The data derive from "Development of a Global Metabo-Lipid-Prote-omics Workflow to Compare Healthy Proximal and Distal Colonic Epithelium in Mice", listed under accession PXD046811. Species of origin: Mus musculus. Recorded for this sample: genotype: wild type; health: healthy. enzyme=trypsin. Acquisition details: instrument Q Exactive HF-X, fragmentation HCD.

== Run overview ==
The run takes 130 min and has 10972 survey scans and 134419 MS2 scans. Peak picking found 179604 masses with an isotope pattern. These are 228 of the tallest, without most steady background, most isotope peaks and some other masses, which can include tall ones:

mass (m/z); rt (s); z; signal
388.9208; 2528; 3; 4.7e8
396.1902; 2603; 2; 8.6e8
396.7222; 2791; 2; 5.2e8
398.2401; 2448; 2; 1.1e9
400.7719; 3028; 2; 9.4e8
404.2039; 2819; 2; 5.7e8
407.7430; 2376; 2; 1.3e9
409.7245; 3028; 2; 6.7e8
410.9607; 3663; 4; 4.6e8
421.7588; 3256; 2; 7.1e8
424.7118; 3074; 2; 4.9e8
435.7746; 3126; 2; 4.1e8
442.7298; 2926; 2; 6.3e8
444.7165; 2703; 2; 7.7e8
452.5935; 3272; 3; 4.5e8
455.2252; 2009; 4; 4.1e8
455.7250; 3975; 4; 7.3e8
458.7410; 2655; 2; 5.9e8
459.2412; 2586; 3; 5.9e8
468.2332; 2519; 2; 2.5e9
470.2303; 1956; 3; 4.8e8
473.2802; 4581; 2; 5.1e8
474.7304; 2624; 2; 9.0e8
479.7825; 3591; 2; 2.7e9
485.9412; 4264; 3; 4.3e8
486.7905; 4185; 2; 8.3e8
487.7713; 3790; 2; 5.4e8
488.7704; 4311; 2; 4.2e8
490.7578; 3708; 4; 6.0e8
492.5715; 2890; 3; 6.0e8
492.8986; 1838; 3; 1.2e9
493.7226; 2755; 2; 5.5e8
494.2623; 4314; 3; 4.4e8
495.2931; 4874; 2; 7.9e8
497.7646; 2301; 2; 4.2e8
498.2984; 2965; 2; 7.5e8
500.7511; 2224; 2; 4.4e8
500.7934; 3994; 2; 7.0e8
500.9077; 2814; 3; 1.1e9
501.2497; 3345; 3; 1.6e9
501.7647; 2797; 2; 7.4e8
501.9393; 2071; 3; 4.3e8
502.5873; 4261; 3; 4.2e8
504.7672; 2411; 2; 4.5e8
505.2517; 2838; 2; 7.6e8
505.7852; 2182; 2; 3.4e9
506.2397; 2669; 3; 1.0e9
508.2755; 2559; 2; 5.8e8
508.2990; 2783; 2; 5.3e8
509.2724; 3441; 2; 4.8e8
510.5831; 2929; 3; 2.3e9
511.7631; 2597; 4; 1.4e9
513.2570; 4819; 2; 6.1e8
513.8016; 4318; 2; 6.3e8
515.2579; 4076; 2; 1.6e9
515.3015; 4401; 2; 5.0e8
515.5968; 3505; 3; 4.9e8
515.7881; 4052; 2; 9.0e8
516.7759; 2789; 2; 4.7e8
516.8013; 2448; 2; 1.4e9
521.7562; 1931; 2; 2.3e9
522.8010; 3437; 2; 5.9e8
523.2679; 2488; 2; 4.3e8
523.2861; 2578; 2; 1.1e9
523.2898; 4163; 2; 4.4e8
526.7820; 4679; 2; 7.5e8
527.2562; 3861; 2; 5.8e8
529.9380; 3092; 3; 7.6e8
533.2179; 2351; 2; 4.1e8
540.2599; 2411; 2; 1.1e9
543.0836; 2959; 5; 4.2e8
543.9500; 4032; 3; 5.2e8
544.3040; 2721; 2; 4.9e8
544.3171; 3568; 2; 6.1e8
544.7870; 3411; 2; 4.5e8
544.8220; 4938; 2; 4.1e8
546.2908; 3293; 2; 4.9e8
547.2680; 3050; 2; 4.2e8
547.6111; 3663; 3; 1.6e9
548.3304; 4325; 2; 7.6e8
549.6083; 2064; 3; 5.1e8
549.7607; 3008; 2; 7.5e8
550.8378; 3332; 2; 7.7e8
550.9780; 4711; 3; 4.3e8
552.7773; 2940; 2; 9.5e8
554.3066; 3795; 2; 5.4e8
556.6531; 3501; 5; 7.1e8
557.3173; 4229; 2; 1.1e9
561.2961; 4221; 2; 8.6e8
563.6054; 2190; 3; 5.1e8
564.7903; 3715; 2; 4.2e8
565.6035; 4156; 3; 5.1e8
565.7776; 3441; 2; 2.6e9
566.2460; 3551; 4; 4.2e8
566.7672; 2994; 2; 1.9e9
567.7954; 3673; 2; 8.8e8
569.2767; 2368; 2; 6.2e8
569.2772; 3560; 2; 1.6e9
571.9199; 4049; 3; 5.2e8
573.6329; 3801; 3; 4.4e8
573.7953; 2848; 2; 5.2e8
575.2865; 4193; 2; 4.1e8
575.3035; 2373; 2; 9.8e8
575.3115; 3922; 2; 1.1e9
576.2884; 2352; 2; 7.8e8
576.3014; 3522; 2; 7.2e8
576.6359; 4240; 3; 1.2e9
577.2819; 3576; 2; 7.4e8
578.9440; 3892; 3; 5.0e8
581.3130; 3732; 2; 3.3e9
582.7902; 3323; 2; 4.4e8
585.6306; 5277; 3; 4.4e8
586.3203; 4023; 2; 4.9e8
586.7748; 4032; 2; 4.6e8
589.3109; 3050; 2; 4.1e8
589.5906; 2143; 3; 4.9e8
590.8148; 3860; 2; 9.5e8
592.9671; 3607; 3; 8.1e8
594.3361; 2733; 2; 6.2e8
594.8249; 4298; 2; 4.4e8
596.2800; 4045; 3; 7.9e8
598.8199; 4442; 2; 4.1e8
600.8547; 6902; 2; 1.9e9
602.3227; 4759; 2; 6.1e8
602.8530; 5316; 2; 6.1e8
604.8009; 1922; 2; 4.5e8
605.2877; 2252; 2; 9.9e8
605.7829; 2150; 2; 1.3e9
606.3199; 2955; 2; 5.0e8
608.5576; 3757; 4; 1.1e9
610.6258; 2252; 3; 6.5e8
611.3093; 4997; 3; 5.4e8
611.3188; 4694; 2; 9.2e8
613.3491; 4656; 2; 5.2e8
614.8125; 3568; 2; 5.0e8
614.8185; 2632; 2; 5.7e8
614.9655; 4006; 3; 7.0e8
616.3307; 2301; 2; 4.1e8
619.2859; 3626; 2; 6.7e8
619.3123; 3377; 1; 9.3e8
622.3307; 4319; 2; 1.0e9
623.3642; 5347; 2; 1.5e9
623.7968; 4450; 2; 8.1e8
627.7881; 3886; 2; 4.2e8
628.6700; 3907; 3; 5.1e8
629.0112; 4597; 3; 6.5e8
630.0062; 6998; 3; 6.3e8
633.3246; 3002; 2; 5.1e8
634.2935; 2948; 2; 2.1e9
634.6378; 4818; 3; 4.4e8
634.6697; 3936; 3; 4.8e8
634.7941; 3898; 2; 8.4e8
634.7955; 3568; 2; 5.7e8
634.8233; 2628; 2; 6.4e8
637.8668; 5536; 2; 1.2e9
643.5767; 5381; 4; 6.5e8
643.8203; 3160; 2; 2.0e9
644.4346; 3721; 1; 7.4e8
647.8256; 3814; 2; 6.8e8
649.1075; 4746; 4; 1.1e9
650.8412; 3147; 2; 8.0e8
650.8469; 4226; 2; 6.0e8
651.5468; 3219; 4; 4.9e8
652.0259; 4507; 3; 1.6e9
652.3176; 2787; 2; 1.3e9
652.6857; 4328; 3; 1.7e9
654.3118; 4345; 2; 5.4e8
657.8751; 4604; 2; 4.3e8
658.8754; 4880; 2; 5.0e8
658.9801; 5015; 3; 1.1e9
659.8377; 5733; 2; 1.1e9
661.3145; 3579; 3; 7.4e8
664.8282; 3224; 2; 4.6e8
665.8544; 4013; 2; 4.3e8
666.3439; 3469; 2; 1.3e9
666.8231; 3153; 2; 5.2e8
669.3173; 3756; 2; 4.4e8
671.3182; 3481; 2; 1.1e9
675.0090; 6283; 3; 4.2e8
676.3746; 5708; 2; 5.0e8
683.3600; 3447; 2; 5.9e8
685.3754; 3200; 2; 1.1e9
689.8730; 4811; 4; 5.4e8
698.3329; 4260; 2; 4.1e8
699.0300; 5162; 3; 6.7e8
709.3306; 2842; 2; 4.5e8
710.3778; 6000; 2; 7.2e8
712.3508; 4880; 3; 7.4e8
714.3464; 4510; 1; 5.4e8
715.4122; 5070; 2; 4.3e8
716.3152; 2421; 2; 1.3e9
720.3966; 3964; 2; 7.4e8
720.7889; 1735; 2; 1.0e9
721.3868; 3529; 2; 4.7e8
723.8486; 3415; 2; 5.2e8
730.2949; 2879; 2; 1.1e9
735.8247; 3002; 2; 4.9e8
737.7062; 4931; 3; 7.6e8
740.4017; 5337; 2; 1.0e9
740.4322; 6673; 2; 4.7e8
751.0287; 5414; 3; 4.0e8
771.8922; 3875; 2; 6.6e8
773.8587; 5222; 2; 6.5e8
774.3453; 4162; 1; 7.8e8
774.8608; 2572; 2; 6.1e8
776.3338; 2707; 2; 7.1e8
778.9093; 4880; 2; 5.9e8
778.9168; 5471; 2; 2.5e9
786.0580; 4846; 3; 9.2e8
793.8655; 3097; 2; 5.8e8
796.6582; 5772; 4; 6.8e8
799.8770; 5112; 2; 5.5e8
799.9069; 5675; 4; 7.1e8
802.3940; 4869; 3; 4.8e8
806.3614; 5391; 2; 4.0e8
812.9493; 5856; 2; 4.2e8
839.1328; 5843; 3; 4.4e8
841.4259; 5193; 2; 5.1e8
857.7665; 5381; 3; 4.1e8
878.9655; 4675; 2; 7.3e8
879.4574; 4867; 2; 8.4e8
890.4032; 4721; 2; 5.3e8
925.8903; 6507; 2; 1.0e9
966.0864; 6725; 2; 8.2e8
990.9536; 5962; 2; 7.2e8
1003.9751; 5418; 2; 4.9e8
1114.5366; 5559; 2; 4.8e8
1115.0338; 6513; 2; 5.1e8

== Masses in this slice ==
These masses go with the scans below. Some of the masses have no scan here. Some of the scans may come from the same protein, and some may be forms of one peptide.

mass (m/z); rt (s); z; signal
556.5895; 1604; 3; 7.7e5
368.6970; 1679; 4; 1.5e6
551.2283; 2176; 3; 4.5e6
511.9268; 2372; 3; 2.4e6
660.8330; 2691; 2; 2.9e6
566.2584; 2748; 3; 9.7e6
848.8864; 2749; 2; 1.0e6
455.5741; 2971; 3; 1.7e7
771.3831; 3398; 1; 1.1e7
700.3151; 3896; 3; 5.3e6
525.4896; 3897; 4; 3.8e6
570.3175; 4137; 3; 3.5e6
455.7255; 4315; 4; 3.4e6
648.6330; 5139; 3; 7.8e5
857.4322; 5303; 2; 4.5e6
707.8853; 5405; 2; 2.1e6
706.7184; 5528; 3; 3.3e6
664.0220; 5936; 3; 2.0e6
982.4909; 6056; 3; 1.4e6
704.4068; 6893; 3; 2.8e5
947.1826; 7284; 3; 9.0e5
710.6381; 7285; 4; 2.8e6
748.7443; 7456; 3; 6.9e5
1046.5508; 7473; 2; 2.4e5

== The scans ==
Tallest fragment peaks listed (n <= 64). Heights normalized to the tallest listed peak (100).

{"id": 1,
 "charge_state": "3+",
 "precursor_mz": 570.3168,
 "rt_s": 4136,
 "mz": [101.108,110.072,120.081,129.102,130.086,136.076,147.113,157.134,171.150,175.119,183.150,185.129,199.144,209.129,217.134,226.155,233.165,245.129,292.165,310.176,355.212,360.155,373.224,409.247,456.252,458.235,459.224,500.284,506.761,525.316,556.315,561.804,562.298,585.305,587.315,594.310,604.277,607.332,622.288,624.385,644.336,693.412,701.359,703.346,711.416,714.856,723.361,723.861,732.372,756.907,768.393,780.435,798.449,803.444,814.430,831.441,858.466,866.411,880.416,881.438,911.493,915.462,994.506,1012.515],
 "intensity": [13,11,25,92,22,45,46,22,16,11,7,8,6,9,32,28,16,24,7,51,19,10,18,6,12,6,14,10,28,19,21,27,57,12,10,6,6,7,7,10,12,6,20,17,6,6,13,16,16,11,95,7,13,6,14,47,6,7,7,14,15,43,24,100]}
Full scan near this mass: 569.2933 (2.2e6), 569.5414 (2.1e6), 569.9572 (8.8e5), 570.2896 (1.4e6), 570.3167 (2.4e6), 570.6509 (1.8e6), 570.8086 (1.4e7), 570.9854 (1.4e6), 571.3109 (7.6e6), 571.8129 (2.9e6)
ID: RIPSAVSSPLNSPLDR
Confidence: very strong
Fragment assignments:
- y1, 175.119
- y8(2+), 456.252
- y4, 500.284
- b5, 525.316
- y5, 587.315
- b6, 624.385
- b7-18, 693.412
- y6, 701.359
- b7, 711.416
- b8-18, 780.435
- b8, 798.449
- y8, 911.493
Likely interfering peptide: KPFPDFVYK, 2+, precursor 570.81. Ions: y1 147.113, b2 226.155, y2 310.176, b3 373.224, y3 409.247, y4 556.315, b5 585.305, b6 732.372, y6 768.393, b7 831.441, y7 915.462, b8 994.506, y8 1012.515

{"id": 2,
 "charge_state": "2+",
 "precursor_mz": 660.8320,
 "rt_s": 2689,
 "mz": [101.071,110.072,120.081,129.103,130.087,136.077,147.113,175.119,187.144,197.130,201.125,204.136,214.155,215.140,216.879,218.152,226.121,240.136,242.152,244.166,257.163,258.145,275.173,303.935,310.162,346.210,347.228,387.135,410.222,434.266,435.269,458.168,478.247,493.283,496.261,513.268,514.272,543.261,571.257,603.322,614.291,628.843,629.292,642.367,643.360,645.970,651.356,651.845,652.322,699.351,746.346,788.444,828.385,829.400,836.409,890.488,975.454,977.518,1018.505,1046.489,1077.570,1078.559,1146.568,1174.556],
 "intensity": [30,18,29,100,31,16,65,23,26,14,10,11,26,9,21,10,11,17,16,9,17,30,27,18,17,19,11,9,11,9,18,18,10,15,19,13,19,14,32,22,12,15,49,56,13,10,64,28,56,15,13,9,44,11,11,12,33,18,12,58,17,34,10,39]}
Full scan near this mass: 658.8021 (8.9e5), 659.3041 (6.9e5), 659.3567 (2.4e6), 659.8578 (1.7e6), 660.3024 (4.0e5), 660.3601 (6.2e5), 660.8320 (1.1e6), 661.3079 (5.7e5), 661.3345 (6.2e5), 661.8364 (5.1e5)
ID: DLNRAEEFAQK
Confidence: very strong
Fragment assignments:
- immonium Q, 101.071
- immonium F, 120.081
- y1-18, 129.103
- y1-17, 130.087
- y1, 147.113
- a2, 201.125
- y2-18, 257.163
- y2-17, 258.145
- y2, 275.173
- y3, 346.210
- y4, 493.283
- y10(2+), 603.322
- parent-17(2+), 652.322
- b6, 699.351
- b7, 828.385
- b8, 975.454
- a9, 1018.505
- b9, 1046.489
- b10, 1174.556

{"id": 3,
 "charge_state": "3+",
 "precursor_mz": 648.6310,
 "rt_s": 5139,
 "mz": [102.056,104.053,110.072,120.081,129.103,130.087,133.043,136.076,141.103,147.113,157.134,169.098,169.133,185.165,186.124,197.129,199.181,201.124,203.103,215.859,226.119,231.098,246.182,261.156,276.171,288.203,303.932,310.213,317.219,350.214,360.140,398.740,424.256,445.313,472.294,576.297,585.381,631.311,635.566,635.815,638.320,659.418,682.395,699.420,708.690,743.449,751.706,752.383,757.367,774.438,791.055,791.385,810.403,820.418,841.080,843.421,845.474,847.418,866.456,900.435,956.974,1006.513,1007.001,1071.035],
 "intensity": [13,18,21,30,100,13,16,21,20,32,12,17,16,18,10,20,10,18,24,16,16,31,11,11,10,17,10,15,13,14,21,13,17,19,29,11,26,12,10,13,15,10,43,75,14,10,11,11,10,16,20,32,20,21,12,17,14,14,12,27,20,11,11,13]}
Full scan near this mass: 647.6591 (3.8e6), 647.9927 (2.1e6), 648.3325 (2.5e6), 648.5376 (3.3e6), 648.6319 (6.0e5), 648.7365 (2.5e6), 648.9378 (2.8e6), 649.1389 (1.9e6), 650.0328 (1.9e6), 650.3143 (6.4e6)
ID: AIYHMLNMC(cam)SFDVTNK
Confidence: strong
Fragment assignments:
- immonium M, 104.053
- immonium H, 110.072
- immonium F, 120.081
- y1-18, 129.103
- y1-17, 130.087
- immonium C(cam), 133.043
- immonium Y, 136.076
- y1, 147.113
- a2, 157.134
- y2, 261.156
- y5, 576.297
- y7, 810.403
- b7, 843.421

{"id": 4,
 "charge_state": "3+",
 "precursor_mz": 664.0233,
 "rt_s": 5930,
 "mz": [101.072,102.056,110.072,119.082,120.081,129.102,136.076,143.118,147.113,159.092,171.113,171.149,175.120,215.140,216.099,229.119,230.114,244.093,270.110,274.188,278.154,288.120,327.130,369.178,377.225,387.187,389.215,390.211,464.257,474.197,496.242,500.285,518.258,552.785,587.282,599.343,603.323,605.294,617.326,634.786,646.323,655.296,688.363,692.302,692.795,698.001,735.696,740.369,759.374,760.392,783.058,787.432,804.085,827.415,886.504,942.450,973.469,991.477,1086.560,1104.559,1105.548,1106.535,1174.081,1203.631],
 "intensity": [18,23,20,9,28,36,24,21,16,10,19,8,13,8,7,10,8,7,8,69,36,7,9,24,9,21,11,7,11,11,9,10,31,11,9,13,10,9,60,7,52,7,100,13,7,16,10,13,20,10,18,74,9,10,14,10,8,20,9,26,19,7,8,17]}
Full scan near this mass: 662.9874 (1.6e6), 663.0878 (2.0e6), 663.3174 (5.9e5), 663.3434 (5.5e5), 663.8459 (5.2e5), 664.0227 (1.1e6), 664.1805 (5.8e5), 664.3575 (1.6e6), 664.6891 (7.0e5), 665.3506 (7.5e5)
ID: ESQFLKEELVVAVEDVR
Confidence: very strong
Fragment assignments:
- immonium Q, 101.072
- a1, 102.056
- immonium F, 120.081
- int(VA-28), 143.118
- int(VA), 171.113
- y1, 175.120
- int(SQ), 216.099
- int(VE), 229.119
- y2, 274.188
- b3-18, 327.130
- int(KEE-18), 369.178
- int(KEE), 387.187
- y3, 389.215
- b4-18, 474.197
- b8(2+), 496.242
- y4, 518.258
- b9(2+), 552.785
- b5-18, 587.282
- b5, 605.294
- y5, 617.326
- y6, 688.363
- y7, 787.432
- y8, 886.504
- b8-18, 973.469
- b8, 991.477
- b9, 1104.559
- b10, 1203.631

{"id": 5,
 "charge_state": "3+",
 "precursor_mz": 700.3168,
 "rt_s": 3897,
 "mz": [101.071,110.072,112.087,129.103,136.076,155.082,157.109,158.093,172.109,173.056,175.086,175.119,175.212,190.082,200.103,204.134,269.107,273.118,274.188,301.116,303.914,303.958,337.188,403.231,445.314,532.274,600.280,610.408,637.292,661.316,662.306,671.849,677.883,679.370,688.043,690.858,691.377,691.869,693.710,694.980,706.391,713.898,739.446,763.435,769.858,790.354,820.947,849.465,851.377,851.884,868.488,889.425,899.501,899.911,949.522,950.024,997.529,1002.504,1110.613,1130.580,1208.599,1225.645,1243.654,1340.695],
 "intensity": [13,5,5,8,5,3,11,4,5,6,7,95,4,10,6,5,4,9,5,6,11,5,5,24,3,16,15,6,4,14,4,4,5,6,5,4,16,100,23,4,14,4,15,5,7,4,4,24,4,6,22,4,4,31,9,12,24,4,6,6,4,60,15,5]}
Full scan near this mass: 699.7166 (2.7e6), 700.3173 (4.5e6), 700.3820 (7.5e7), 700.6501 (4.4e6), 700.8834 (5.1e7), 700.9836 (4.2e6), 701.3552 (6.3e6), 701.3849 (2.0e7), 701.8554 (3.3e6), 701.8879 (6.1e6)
ID: DGQPYC(cam)EKDYHSLFSPR
Confidence: strong
Fragment assignments:
- immonium Q, 101.071
- immonium H, 110.072
- immonium R-17, 112.087
- immonium Y, 136.076
- y1-18, 157.109
- y1-17, 158.093
- b2, 173.056
- y1, 175.119
- a3, 273.118
- b3, 301.116
- y14(3+), 600.280
- y6, 706.391
- y12(2+), 769.858
- y14(2+), 899.911
Likely interfering peptide: RIQLVEEELDR, 2+, precursor 700.38. Ions: y3 403.231, y4 532.274, b5 610.408, y5 661.316, b6 739.446, b7 868.488, y7 889.425, b8 997.529, b9 1110.613, b10 1225.645, y10 1243.654

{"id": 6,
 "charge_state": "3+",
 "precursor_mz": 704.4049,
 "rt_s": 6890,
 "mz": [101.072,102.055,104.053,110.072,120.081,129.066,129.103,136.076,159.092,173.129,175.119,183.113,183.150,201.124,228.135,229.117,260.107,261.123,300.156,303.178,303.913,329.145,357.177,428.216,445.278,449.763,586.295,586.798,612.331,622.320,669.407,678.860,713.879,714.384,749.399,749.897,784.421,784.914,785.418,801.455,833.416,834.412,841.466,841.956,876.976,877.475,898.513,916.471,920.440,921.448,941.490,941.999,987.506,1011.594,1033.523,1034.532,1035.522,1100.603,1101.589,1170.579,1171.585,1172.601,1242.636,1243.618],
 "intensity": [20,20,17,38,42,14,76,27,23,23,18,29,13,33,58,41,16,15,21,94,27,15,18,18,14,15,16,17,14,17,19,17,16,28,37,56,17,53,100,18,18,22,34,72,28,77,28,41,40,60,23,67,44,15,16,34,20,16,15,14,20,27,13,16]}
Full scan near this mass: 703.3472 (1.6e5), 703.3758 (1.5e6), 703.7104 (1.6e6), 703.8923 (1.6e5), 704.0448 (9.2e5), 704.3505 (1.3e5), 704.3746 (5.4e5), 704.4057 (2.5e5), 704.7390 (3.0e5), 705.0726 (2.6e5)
ID: WKLPIPYILADNLELNAK
Confidence: strong
Fragment assignments:
- immonium E, 102.055
- y1-18, 129.103
- immonium Y, 136.076
- immonium W, 159.092
- y2-17, 201.124
- int(LAD), 300.156
- int(NLE), 357.177
- int(ELNA), 428.216
- y4, 445.278
- b7(2+), 449.763
- y7-17, 784.421
- y14-17(2+), 785.418
- y7, 801.455
- b7, 898.513
- y8, 916.471
- y9, 987.506
- b8, 1011.594
- y10, 1100.603

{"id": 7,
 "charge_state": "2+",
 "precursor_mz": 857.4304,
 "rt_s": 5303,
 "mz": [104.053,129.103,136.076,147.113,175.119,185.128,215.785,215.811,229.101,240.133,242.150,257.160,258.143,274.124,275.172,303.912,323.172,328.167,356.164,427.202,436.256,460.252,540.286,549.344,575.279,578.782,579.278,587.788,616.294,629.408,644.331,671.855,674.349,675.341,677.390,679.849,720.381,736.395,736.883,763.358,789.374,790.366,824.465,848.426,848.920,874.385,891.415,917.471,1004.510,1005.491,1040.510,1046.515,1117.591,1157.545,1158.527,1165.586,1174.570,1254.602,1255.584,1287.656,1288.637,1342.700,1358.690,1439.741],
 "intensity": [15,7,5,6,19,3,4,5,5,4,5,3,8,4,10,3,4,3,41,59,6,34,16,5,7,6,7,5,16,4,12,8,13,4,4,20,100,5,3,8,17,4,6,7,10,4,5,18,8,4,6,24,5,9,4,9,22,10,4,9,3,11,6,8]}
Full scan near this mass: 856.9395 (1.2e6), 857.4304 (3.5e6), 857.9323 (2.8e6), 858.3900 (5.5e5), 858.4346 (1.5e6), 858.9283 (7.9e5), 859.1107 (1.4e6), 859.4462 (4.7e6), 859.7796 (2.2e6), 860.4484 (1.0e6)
ID: C(pyrocam)VIALQEKDVDGLDR
Confidence: moderate
Fragment assignments:
- y1, 175.119
- int(IA), 185.128
- int(EK-18), 240.133
- int(LQ), 242.150
- int(EK), 258.143
- a3, 328.167
- b3, 356.164
- b4, 427.202
- y4, 460.252
- b5, 540.286
- y5, 575.279
- y10-18(2+), 578.782
- y10-17(2+), 579.278
- y10(2+), 587.788
- y11(2+), 644.331
- y6, 674.349
- y12(2+), 679.849
- y13(2+), 736.395
- y7, 789.374
- parent-18(2+), 848.426
- parent-17(2+), 848.920
- y8, 917.471
- b9, 1040.510
- y9, 1046.515
- y10-17, 1157.545
- y10, 1174.570
- b11, 1254.602
- y11, 1287.656
- y12, 1358.690

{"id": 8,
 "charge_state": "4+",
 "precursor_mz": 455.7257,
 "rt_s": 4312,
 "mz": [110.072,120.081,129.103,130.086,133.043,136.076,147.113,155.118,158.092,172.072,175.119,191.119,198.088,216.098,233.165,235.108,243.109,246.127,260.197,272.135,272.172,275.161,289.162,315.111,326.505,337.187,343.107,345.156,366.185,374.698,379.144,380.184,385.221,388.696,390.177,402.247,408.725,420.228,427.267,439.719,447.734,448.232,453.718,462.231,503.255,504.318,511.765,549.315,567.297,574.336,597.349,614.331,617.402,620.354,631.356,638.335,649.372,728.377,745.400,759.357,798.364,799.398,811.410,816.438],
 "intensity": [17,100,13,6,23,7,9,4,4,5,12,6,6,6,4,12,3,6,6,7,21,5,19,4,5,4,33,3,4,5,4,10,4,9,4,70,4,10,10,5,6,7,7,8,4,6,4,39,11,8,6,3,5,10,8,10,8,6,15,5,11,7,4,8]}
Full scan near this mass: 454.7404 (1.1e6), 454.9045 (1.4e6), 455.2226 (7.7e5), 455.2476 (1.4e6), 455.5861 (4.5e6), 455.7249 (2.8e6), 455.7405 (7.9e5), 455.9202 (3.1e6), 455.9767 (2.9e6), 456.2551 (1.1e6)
ID: KFHPEHFVC(cam)AFC(cam)LK
Confidence: very strong
Fragment assignments:
- immonium H, 110.072
- immonium F, 120.081
- y1-18, 129.103
- y1-17, 130.086
- immonium C(cam), 133.043
- y1, 147.113
- y2, 260.197
- int(C(cam)AF), 379.144
- b6-17(2+), 380.184
- b6(2+), 388.696
- y3, 420.228
- b7-17(2+), 453.718
- b7(2+), 462.231
- b8-17(2+), 503.255
- b8(2+), 511.765
- y4, 567.297
- y5, 638.335
- b6-17, 759.357
- y6, 798.364

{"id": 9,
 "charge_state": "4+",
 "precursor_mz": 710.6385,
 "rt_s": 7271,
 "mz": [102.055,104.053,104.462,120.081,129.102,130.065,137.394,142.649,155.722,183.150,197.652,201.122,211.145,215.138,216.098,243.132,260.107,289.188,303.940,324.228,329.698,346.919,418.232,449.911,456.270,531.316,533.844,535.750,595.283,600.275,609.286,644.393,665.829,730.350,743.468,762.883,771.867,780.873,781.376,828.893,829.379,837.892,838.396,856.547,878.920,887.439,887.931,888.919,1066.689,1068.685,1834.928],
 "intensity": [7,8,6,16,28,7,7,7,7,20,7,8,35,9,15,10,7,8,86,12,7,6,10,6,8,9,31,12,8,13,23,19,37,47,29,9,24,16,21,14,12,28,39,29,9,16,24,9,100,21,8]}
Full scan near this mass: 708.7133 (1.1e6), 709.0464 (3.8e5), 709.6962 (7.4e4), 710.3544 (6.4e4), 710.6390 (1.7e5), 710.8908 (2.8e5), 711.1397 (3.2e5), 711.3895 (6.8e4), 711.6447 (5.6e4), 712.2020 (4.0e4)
ID: KAVMDHVSDSFLETNVPLLVLIEAAK
Confidence: very strong
Fragment assignments:
- immonium E, 102.055
- immonium M, 104.053
- immonium F, 120.081
- y1-18, 129.102
- int(PL-28), 183.150
- y2-17, 201.122
- int(PL), 211.145
- int(LE-28), 215.138
- int(TN), 216.098
- int(LE), 243.132
- y3, 289.188
- int(PLL), 324.228
- y4, 418.232
- y5, 531.316
- y10(2+), 533.844
- b10(2+), 535.750
- b11-18(2+), 600.275
- b11(2+), 609.286
- y6, 644.393
- b12(2+), 665.829
- b13(2+), 730.350
- y7, 743.468
- b14-18(2+), 771.867
- b14(2+), 780.873
- b14(2+) 13C, 781.376
- b15-18(2+), 828.893
- b15-17(2+), 829.379
- b15(2+), 837.892
- b15(2+) 13C, 838.396
- y8, 856.547
- b16-17(2+), 878.920
- b16(2+), 887.439
- y10, 1066.689

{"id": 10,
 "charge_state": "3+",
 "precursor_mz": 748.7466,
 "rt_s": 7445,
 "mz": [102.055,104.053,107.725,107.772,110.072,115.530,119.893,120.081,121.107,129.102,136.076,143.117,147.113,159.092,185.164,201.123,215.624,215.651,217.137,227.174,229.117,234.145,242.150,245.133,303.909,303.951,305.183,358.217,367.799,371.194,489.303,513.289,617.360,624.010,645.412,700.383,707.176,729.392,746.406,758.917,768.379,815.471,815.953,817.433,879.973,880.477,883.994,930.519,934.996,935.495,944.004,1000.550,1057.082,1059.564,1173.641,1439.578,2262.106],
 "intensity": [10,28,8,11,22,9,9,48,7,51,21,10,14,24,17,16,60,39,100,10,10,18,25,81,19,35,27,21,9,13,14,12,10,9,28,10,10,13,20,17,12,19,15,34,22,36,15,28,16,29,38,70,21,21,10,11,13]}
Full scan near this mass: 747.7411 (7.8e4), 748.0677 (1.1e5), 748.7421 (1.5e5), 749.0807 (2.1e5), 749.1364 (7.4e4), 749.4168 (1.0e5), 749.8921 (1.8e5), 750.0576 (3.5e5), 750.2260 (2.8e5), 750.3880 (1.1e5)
ID: MLLQELSEKLELAEQALASK
Confidence: very strong
Fragment assignments:
- immonium E, 102.055
- immonium M, 104.053
- y1-18, 129.102
- y1, 147.113
- y4-17(2+), 201.123
- a2, 217.137
- int(LL), 227.174
- y2, 234.145
- int(LQ), 242.150
- b2, 245.133
- y3, 305.183
- b3, 358.217
- int(LQE), 371.194
- y5, 489.303
- y6, 617.360
- y7, 746.406
- y14(2+), 758.917
- y15(2+), 815.471
- y8, 817.433
- y16(2+), 879.973
- y16(2+) 13C, 880.477
- y9, 930.519
- y17-18(2+), 934.996
- y17-17(2+), 935.495
- y17(2+), 944.004
- y18(2+), 1000.550
- y19(2+), 1057.082
- y10, 1059.564

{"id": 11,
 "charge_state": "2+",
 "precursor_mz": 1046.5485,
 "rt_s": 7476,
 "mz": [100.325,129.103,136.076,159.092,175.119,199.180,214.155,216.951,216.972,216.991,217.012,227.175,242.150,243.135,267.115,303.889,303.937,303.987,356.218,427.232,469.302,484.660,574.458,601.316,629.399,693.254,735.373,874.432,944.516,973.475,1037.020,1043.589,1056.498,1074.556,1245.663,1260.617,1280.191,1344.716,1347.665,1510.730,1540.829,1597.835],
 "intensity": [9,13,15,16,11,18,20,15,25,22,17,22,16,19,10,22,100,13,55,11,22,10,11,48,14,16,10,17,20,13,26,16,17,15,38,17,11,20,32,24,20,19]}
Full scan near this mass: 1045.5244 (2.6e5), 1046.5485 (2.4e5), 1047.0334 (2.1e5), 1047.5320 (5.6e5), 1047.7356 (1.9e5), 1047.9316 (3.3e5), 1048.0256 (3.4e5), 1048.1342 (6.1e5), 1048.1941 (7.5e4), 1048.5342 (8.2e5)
ID: ILELLYSWTVC(cam)LPEEVK
Confidence: strong
Fragment assignments:
- y1-18, 129.103
- immonium Y, 136.076
- immonium W, 159.092
- a2, 199.180
- b2, 227.175
- b3, 356.218
- b4, 469.302
- y5, 601.316
- y7, 874.432
- y9, 1074.556
- y10, 1260.617
- y11, 1347.665
- y12, 1510.730
Likely interfering peptide: YMNSGPVVAMVWEGLNVVK, 2+, precursor 1047.03. Ions: y6 629.399, y8 944.516, y9 1043.589, y11 1245.663

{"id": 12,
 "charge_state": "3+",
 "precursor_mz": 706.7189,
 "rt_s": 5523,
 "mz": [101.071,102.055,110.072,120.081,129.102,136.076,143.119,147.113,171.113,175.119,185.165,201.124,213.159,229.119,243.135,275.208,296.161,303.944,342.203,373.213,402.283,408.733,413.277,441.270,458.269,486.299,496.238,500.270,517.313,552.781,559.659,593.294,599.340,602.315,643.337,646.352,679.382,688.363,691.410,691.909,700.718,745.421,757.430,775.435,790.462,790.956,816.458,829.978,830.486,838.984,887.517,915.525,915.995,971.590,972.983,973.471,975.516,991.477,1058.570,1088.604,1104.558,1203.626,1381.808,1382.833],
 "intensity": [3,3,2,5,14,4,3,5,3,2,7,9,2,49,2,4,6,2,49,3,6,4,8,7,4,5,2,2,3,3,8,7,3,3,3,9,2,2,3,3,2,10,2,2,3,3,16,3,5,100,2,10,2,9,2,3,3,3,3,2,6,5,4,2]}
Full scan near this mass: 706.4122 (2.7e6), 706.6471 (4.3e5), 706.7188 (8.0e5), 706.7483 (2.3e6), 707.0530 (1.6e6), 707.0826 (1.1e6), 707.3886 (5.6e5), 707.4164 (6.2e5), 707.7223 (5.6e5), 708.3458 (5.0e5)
Compared with scan 4, the neutral mass is about 128.09 Da heavier. The peaks in common include that scan's b8, b8(2+), b9, b9(2+) and b10. Moved by the same mass: scan 4's y2 to 402.283 (y3 here), y3 to 517.313 (y4 here), y4 to 646.352 (y5 here), y5 to 745.421 (y6 here), y6 to 816.458 (y7 here).
ID: ESQFLKEELVVAVEDVRK
Confidence: very strong
Fragment assignments:
- immonium Q, 101.071
- a1, 102.055
- immonium F, 120.081
- y1-18, 129.102
- y1, 147.113
- y6(2+), 373.213
- y3, 402.283
- y7(2+), 408.733
- y8(2+), 458.269
- b8(2+), 496.238
- int(LKEE), 500.270
- y4, 517.313
- b9(2+), 552.781
- b10(2+), 602.315
- b11-17(2+), 643.337
- y5, 646.352
- parent-18(3+), 700.718
- y6, 745.421
- y13(2+), 757.430
- y7, 816.458
- y15(2+), 887.517
- y8, 915.525
- b8-18, 973.471
- b8, 991.477
- b9, 1104.558
- b10, 1203.626
Likely interfering peptide: VELVPPTPAEIPTAIQSVKK, 3+, precursor 706.41. Ions: b2 229.119, y2 275.208, b3 342.203, b4 441.270, y9 971.590, y13 1381.808

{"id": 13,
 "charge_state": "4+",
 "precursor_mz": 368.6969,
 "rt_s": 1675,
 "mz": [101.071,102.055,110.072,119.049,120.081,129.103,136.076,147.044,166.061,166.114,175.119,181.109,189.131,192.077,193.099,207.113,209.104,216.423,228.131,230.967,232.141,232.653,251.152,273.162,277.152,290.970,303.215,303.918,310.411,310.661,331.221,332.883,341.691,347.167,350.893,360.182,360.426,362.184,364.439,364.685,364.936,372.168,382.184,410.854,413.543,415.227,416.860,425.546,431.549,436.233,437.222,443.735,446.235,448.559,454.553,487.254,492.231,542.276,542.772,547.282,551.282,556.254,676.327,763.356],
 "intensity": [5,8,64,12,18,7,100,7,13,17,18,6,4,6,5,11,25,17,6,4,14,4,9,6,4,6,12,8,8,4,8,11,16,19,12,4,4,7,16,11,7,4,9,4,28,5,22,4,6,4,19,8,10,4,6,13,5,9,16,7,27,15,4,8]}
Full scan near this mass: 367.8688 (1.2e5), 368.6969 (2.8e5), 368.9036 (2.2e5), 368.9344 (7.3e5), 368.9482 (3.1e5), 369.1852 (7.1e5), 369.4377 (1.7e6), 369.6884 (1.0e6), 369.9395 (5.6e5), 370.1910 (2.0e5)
ID: KKVQEFEHVN(deam)GR
Confidence: weak
Fragment assignments:
- immonium Q, 101.071
- immonium E, 102.055
- immonium H, 110.072
- immonium F, 120.081
- b2(2+), 129.103
- y1, 175.119
- y2, 232.141
- y3, 347.167
- parent-17(4+), 364.439
- b7-18(2+), 436.233
- y4, 446.235
- y11(3+), 448.559

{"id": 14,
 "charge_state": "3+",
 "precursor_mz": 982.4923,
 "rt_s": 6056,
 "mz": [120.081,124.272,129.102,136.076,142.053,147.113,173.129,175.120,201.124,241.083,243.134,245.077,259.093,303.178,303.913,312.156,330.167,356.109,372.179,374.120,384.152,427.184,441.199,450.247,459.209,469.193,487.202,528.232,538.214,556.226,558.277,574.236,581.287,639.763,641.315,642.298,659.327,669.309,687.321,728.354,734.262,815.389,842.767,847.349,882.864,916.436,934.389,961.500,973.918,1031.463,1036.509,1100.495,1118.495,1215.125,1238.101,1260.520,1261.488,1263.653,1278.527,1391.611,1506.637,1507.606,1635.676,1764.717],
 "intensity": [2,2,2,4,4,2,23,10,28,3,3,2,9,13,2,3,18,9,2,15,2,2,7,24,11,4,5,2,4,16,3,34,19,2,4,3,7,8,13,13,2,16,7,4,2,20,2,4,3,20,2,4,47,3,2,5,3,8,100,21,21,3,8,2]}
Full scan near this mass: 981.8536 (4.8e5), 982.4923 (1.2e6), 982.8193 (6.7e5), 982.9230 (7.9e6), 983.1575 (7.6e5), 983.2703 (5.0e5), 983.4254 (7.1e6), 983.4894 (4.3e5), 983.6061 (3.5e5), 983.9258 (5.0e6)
ID: TGSSSPPGGLSKPGSQLDSMLGSLQSDLNK
Confidence: weak
Fragment assignments:
- y1-18, 129.102
- y1, 147.113
- y5-18, 558.277
- y6-17, 687.321
- y9, 961.500
- y24(2+), 1215.125
- y25(2+), 1263.653
Likely interfering peptide: SLEEDIC(cam)SDTSFMFQR, 2+, precursor 982.92. Ions: y1 175.120, b2 201.124, y2 303.178, b3 330.167, y3 450.247, b4 459.209, b5 574.236, y4 581.287, y5 728.354, y6 815.389, b7 847.349, y7 916.436, b8 934.389, y8 1031.463, y9 1118.495, y10 1278.527, y11 1391.611, y12 1506.637, y13 1635.676, y14 1764.717

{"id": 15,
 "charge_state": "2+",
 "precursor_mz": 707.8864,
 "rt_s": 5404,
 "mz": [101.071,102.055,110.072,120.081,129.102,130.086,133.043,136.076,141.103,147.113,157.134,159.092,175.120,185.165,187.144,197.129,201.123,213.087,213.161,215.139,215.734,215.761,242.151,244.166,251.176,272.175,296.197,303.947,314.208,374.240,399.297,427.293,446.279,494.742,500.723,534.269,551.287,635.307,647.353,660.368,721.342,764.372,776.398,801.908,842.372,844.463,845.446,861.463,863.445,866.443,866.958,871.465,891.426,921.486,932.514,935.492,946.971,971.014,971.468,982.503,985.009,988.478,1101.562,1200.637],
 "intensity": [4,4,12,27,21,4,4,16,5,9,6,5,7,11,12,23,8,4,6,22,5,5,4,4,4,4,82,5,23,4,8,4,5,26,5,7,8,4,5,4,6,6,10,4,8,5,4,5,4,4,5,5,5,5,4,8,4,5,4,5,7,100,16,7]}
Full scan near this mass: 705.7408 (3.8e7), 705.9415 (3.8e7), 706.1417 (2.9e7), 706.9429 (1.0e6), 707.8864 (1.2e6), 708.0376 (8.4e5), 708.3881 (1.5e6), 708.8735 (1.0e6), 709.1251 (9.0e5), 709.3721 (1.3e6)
ID: LTVLPDELC(cam)NLK
Confidence: very strong
Fragment assignments:
- immonium E, 102.055
- y1-18, 129.102
- y1-17, 130.086
- immonium C(cam), 133.043
- y1, 147.113
- int(VL-28), 185.165
- a2, 187.144
- b2-18, 197.129
- int(TV), 201.123
- int(PD), 213.087
- int(VL), 213.161
- b2, 215.139
- b3-18, 296.197
- b3, 314.208
- y3, 374.240
- a4, 399.297
- b4, 427.293
- y8(2+), 494.742
- y4, 534.269
- y9(2+), 551.287
- y5, 647.353
- y6, 776.398
- y7, 891.426
- y8, 988.478
- y9, 1101.562
- y10, 1200.637

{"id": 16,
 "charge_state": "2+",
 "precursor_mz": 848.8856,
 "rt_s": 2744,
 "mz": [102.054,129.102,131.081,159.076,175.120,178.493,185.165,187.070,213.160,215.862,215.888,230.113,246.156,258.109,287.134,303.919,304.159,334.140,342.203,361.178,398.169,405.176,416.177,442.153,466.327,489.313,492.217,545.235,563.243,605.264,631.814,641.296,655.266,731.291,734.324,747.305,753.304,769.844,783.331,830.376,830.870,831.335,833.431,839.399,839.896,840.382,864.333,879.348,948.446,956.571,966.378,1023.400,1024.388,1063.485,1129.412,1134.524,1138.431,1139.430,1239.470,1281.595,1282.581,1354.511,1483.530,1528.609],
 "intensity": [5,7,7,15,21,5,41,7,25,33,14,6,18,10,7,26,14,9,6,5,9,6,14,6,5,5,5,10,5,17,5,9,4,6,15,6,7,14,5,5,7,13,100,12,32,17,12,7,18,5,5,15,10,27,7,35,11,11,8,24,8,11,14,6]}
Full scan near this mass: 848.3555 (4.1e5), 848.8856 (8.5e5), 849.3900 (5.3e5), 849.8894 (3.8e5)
ID: SAAGEFADDPC(cam)SSVKR
Confidence: very strong
Fragment assignments:
- immonium E, 102.054
- a2, 131.081
- b2, 159.076
- y1, 175.120
- int(GE), 187.070
- b3, 230.113
- int(AGE), 258.109
- b4, 287.134
- int(GEF), 334.140
- b5-18, 398.169
- int(AGEF), 405.176
- b5, 416.177
- y4, 489.313
- b6-18, 545.235
- b6, 563.243
- y11(2+), 641.296
- b8-18, 731.291
- y13(2+), 734.324
- b15-17(2+), 753.304
- y14(2+), 769.844
- y7, 833.431
- parent-17(2+), 840.382
- b9, 864.333
- y8, 948.446
- y9, 1063.485
- y10, 1134.524
- y11, 1281.595

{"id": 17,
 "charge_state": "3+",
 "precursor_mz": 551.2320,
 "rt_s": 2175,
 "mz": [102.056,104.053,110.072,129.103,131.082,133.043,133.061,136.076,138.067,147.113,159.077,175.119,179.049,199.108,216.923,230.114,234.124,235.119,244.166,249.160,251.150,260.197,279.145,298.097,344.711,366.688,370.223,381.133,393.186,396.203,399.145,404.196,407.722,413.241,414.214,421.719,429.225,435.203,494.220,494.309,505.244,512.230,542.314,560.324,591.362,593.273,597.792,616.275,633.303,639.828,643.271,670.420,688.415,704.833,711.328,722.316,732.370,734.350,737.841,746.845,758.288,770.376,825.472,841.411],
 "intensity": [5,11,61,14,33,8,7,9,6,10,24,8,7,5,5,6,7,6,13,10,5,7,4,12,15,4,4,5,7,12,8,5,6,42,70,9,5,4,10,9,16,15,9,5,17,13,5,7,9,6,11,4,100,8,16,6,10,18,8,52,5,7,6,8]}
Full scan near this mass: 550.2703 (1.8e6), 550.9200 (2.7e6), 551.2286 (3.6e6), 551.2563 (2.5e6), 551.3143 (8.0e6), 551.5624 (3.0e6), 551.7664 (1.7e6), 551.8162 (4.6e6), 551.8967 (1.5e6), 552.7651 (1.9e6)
ID: C(cam)HTIMN(deam)C(cam)TQTC(cam)PK
Confidence: weak
Other candidates: C(cam)HTIMNC(cam)TQTC(cam)PK isolated at M+1, weak
Fragment assignments, assuming the first:
- immonium M, 104.053
- immonium H, 110.072
- y1-18, 129.103
- a1, 133.043
- y1, 147.113
- y2, 244.166
- b2, 298.097
- b3-18, 381.133
- b3, 399.145
- y3, 404.196
- b4-18, 494.220
- y4, 505.244
- b4, 512.230
- y5-17, 616.275
- y5, 633.303
- b5, 643.271
- y6, 734.350

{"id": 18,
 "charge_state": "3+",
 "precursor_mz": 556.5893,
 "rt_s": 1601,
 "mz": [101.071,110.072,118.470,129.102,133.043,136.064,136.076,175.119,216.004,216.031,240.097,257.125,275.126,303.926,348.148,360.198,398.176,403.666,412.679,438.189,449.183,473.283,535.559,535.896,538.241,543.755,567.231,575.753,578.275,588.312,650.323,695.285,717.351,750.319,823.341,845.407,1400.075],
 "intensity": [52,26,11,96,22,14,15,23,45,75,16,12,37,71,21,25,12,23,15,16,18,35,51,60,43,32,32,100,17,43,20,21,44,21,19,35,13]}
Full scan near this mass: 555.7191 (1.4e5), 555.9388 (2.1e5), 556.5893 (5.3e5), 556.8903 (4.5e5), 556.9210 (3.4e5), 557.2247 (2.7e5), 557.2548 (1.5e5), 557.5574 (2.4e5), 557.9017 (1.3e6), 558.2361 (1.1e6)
ID: HHYEQQQEDLARN
Confidence: very strong
Fragment assignments:
- immonium Q, 101.071
- immonium H, 110.072
- immonium Y, 136.076
- b2, 275.126
- b5(2+), 348.148
- y3, 360.198
- b6-17(2+), 403.666
- b3, 438.189
- y4, 473.283
- b4, 567.231
- y5, 588.312
- b5, 695.285
- y6, 717.351
- b6, 823.341
- y7, 845.407

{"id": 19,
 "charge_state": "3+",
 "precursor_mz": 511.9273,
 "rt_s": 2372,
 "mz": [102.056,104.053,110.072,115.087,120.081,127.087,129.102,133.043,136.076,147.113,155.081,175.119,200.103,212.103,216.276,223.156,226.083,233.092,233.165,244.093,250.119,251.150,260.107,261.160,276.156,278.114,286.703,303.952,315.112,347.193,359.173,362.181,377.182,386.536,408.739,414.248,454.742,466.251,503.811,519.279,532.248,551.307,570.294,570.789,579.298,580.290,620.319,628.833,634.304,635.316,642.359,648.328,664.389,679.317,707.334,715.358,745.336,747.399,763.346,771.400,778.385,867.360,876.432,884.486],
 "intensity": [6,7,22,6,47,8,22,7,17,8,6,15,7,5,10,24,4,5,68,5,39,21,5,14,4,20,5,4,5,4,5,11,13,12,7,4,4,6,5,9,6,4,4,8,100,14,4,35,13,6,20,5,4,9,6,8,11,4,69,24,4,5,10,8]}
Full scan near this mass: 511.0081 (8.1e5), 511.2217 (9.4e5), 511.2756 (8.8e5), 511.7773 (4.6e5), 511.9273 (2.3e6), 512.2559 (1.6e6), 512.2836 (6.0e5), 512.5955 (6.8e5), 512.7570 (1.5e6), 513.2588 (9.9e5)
ID: NYVPEDEDLKRR
Confidence: very strong
Fragment assignments:
- immonium E, 102.056
- immonium Y, 136.076
- y1, 175.119
- a2, 250.119
- b2, 278.114
- y4(2+), 286.703
- b3-18, 359.173
- b3, 377.182
- y9(3+), 386.536
- y6(2+), 408.739
- y7(2+), 466.251
- y9-18(2+), 570.294
- y9-17(2+), 570.789
- y9(2+), 579.298
- y10-17(2+), 620.319
- y10(2+), 628.833
Likely interfering peptide: FIEDTAAEK, 2+, precursor 512.25. Ions: y1 147.113, b2 261.160, y2 276.156, y3 347.193, y5 519.279, y6 634.304, y7 763.346, y8 876.432

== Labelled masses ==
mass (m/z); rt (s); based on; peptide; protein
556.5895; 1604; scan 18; HHYEQQQEDLARN; Chd4 (or a close relative)
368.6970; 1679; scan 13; KKVQEFEHVN(deam)GR (uncertain); Chd4, if the peptide is right
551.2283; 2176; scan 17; C(cam)HTIMN(deam)C(cam)TQTC(cam)PK (uncertain); Sdhb
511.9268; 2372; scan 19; NYVPEDEDLKRR; Ccdc12
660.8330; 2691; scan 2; DLNRAEEFAQK; Dhdh
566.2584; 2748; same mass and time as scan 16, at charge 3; SAAGEFADDPC(cam)SSVKR; Ctnna1
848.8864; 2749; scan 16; SAAGEFADDPC(cam)SSVKR; Ctnna1
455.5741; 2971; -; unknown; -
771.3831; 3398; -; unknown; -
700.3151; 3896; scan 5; DGQPYC(cam)EKDYHSLFSPR; Pxn
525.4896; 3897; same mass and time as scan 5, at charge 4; DGQPYC(cam)EKDYHSLFSPR; Pxn
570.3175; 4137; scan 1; RIPSAVSSPLNSPLDR; Nup153
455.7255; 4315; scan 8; KFHPEHFVC(cam)AFC(cam)LK; Pxn
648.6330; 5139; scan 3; AIYHMLNMC(cam)SFDVTNK; Atp6v0a2
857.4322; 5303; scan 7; C(pyrocam)VIALQEKDVDGLDR (uncertain); Ctnna1, if the peptide is right
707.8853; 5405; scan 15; LTVLPDELC(cam)NLK; Lrrc57
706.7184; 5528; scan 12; ESQFLKEELVVAVEDVRK; Ctnna1
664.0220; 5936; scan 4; ESQFLKEELVVAVEDVR; Ctnna1
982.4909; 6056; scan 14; TGSSSPPGGLSKPGSQLDSMLGSLQSDLNK (uncertain); Pxn, if the peptide is right
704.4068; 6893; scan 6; WKLPIPYILADNLELNAK; Mep1a
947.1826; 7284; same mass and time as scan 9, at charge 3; KAVMDHVSDSFLETNVPLLVLIEAAK; Ctnna1
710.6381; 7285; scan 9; KAVMDHVSDSFLETNVPLLVLIEAAK; Ctnna1
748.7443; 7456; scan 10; MLLQELSEKLELAEQALASK; Optn
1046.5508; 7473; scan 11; ILELLYSWTVC(cam)LPEEVK; Gga1

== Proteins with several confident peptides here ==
- Scans 4, 9, 12 and 16: 4 peptides of Catenin alpha-1 (Ctnna1, P26231). These scans cover residues 82-99, 106-121 and 384-409 of its 906 residues. Scan 7 may belong here too.
- Scans 5 and 8: 2 peptides of Paxillin (Pxn, Q8VI36). These scans cover residues 400-416 and 553-566 of its 591 residues. Scan 14 may belong here too.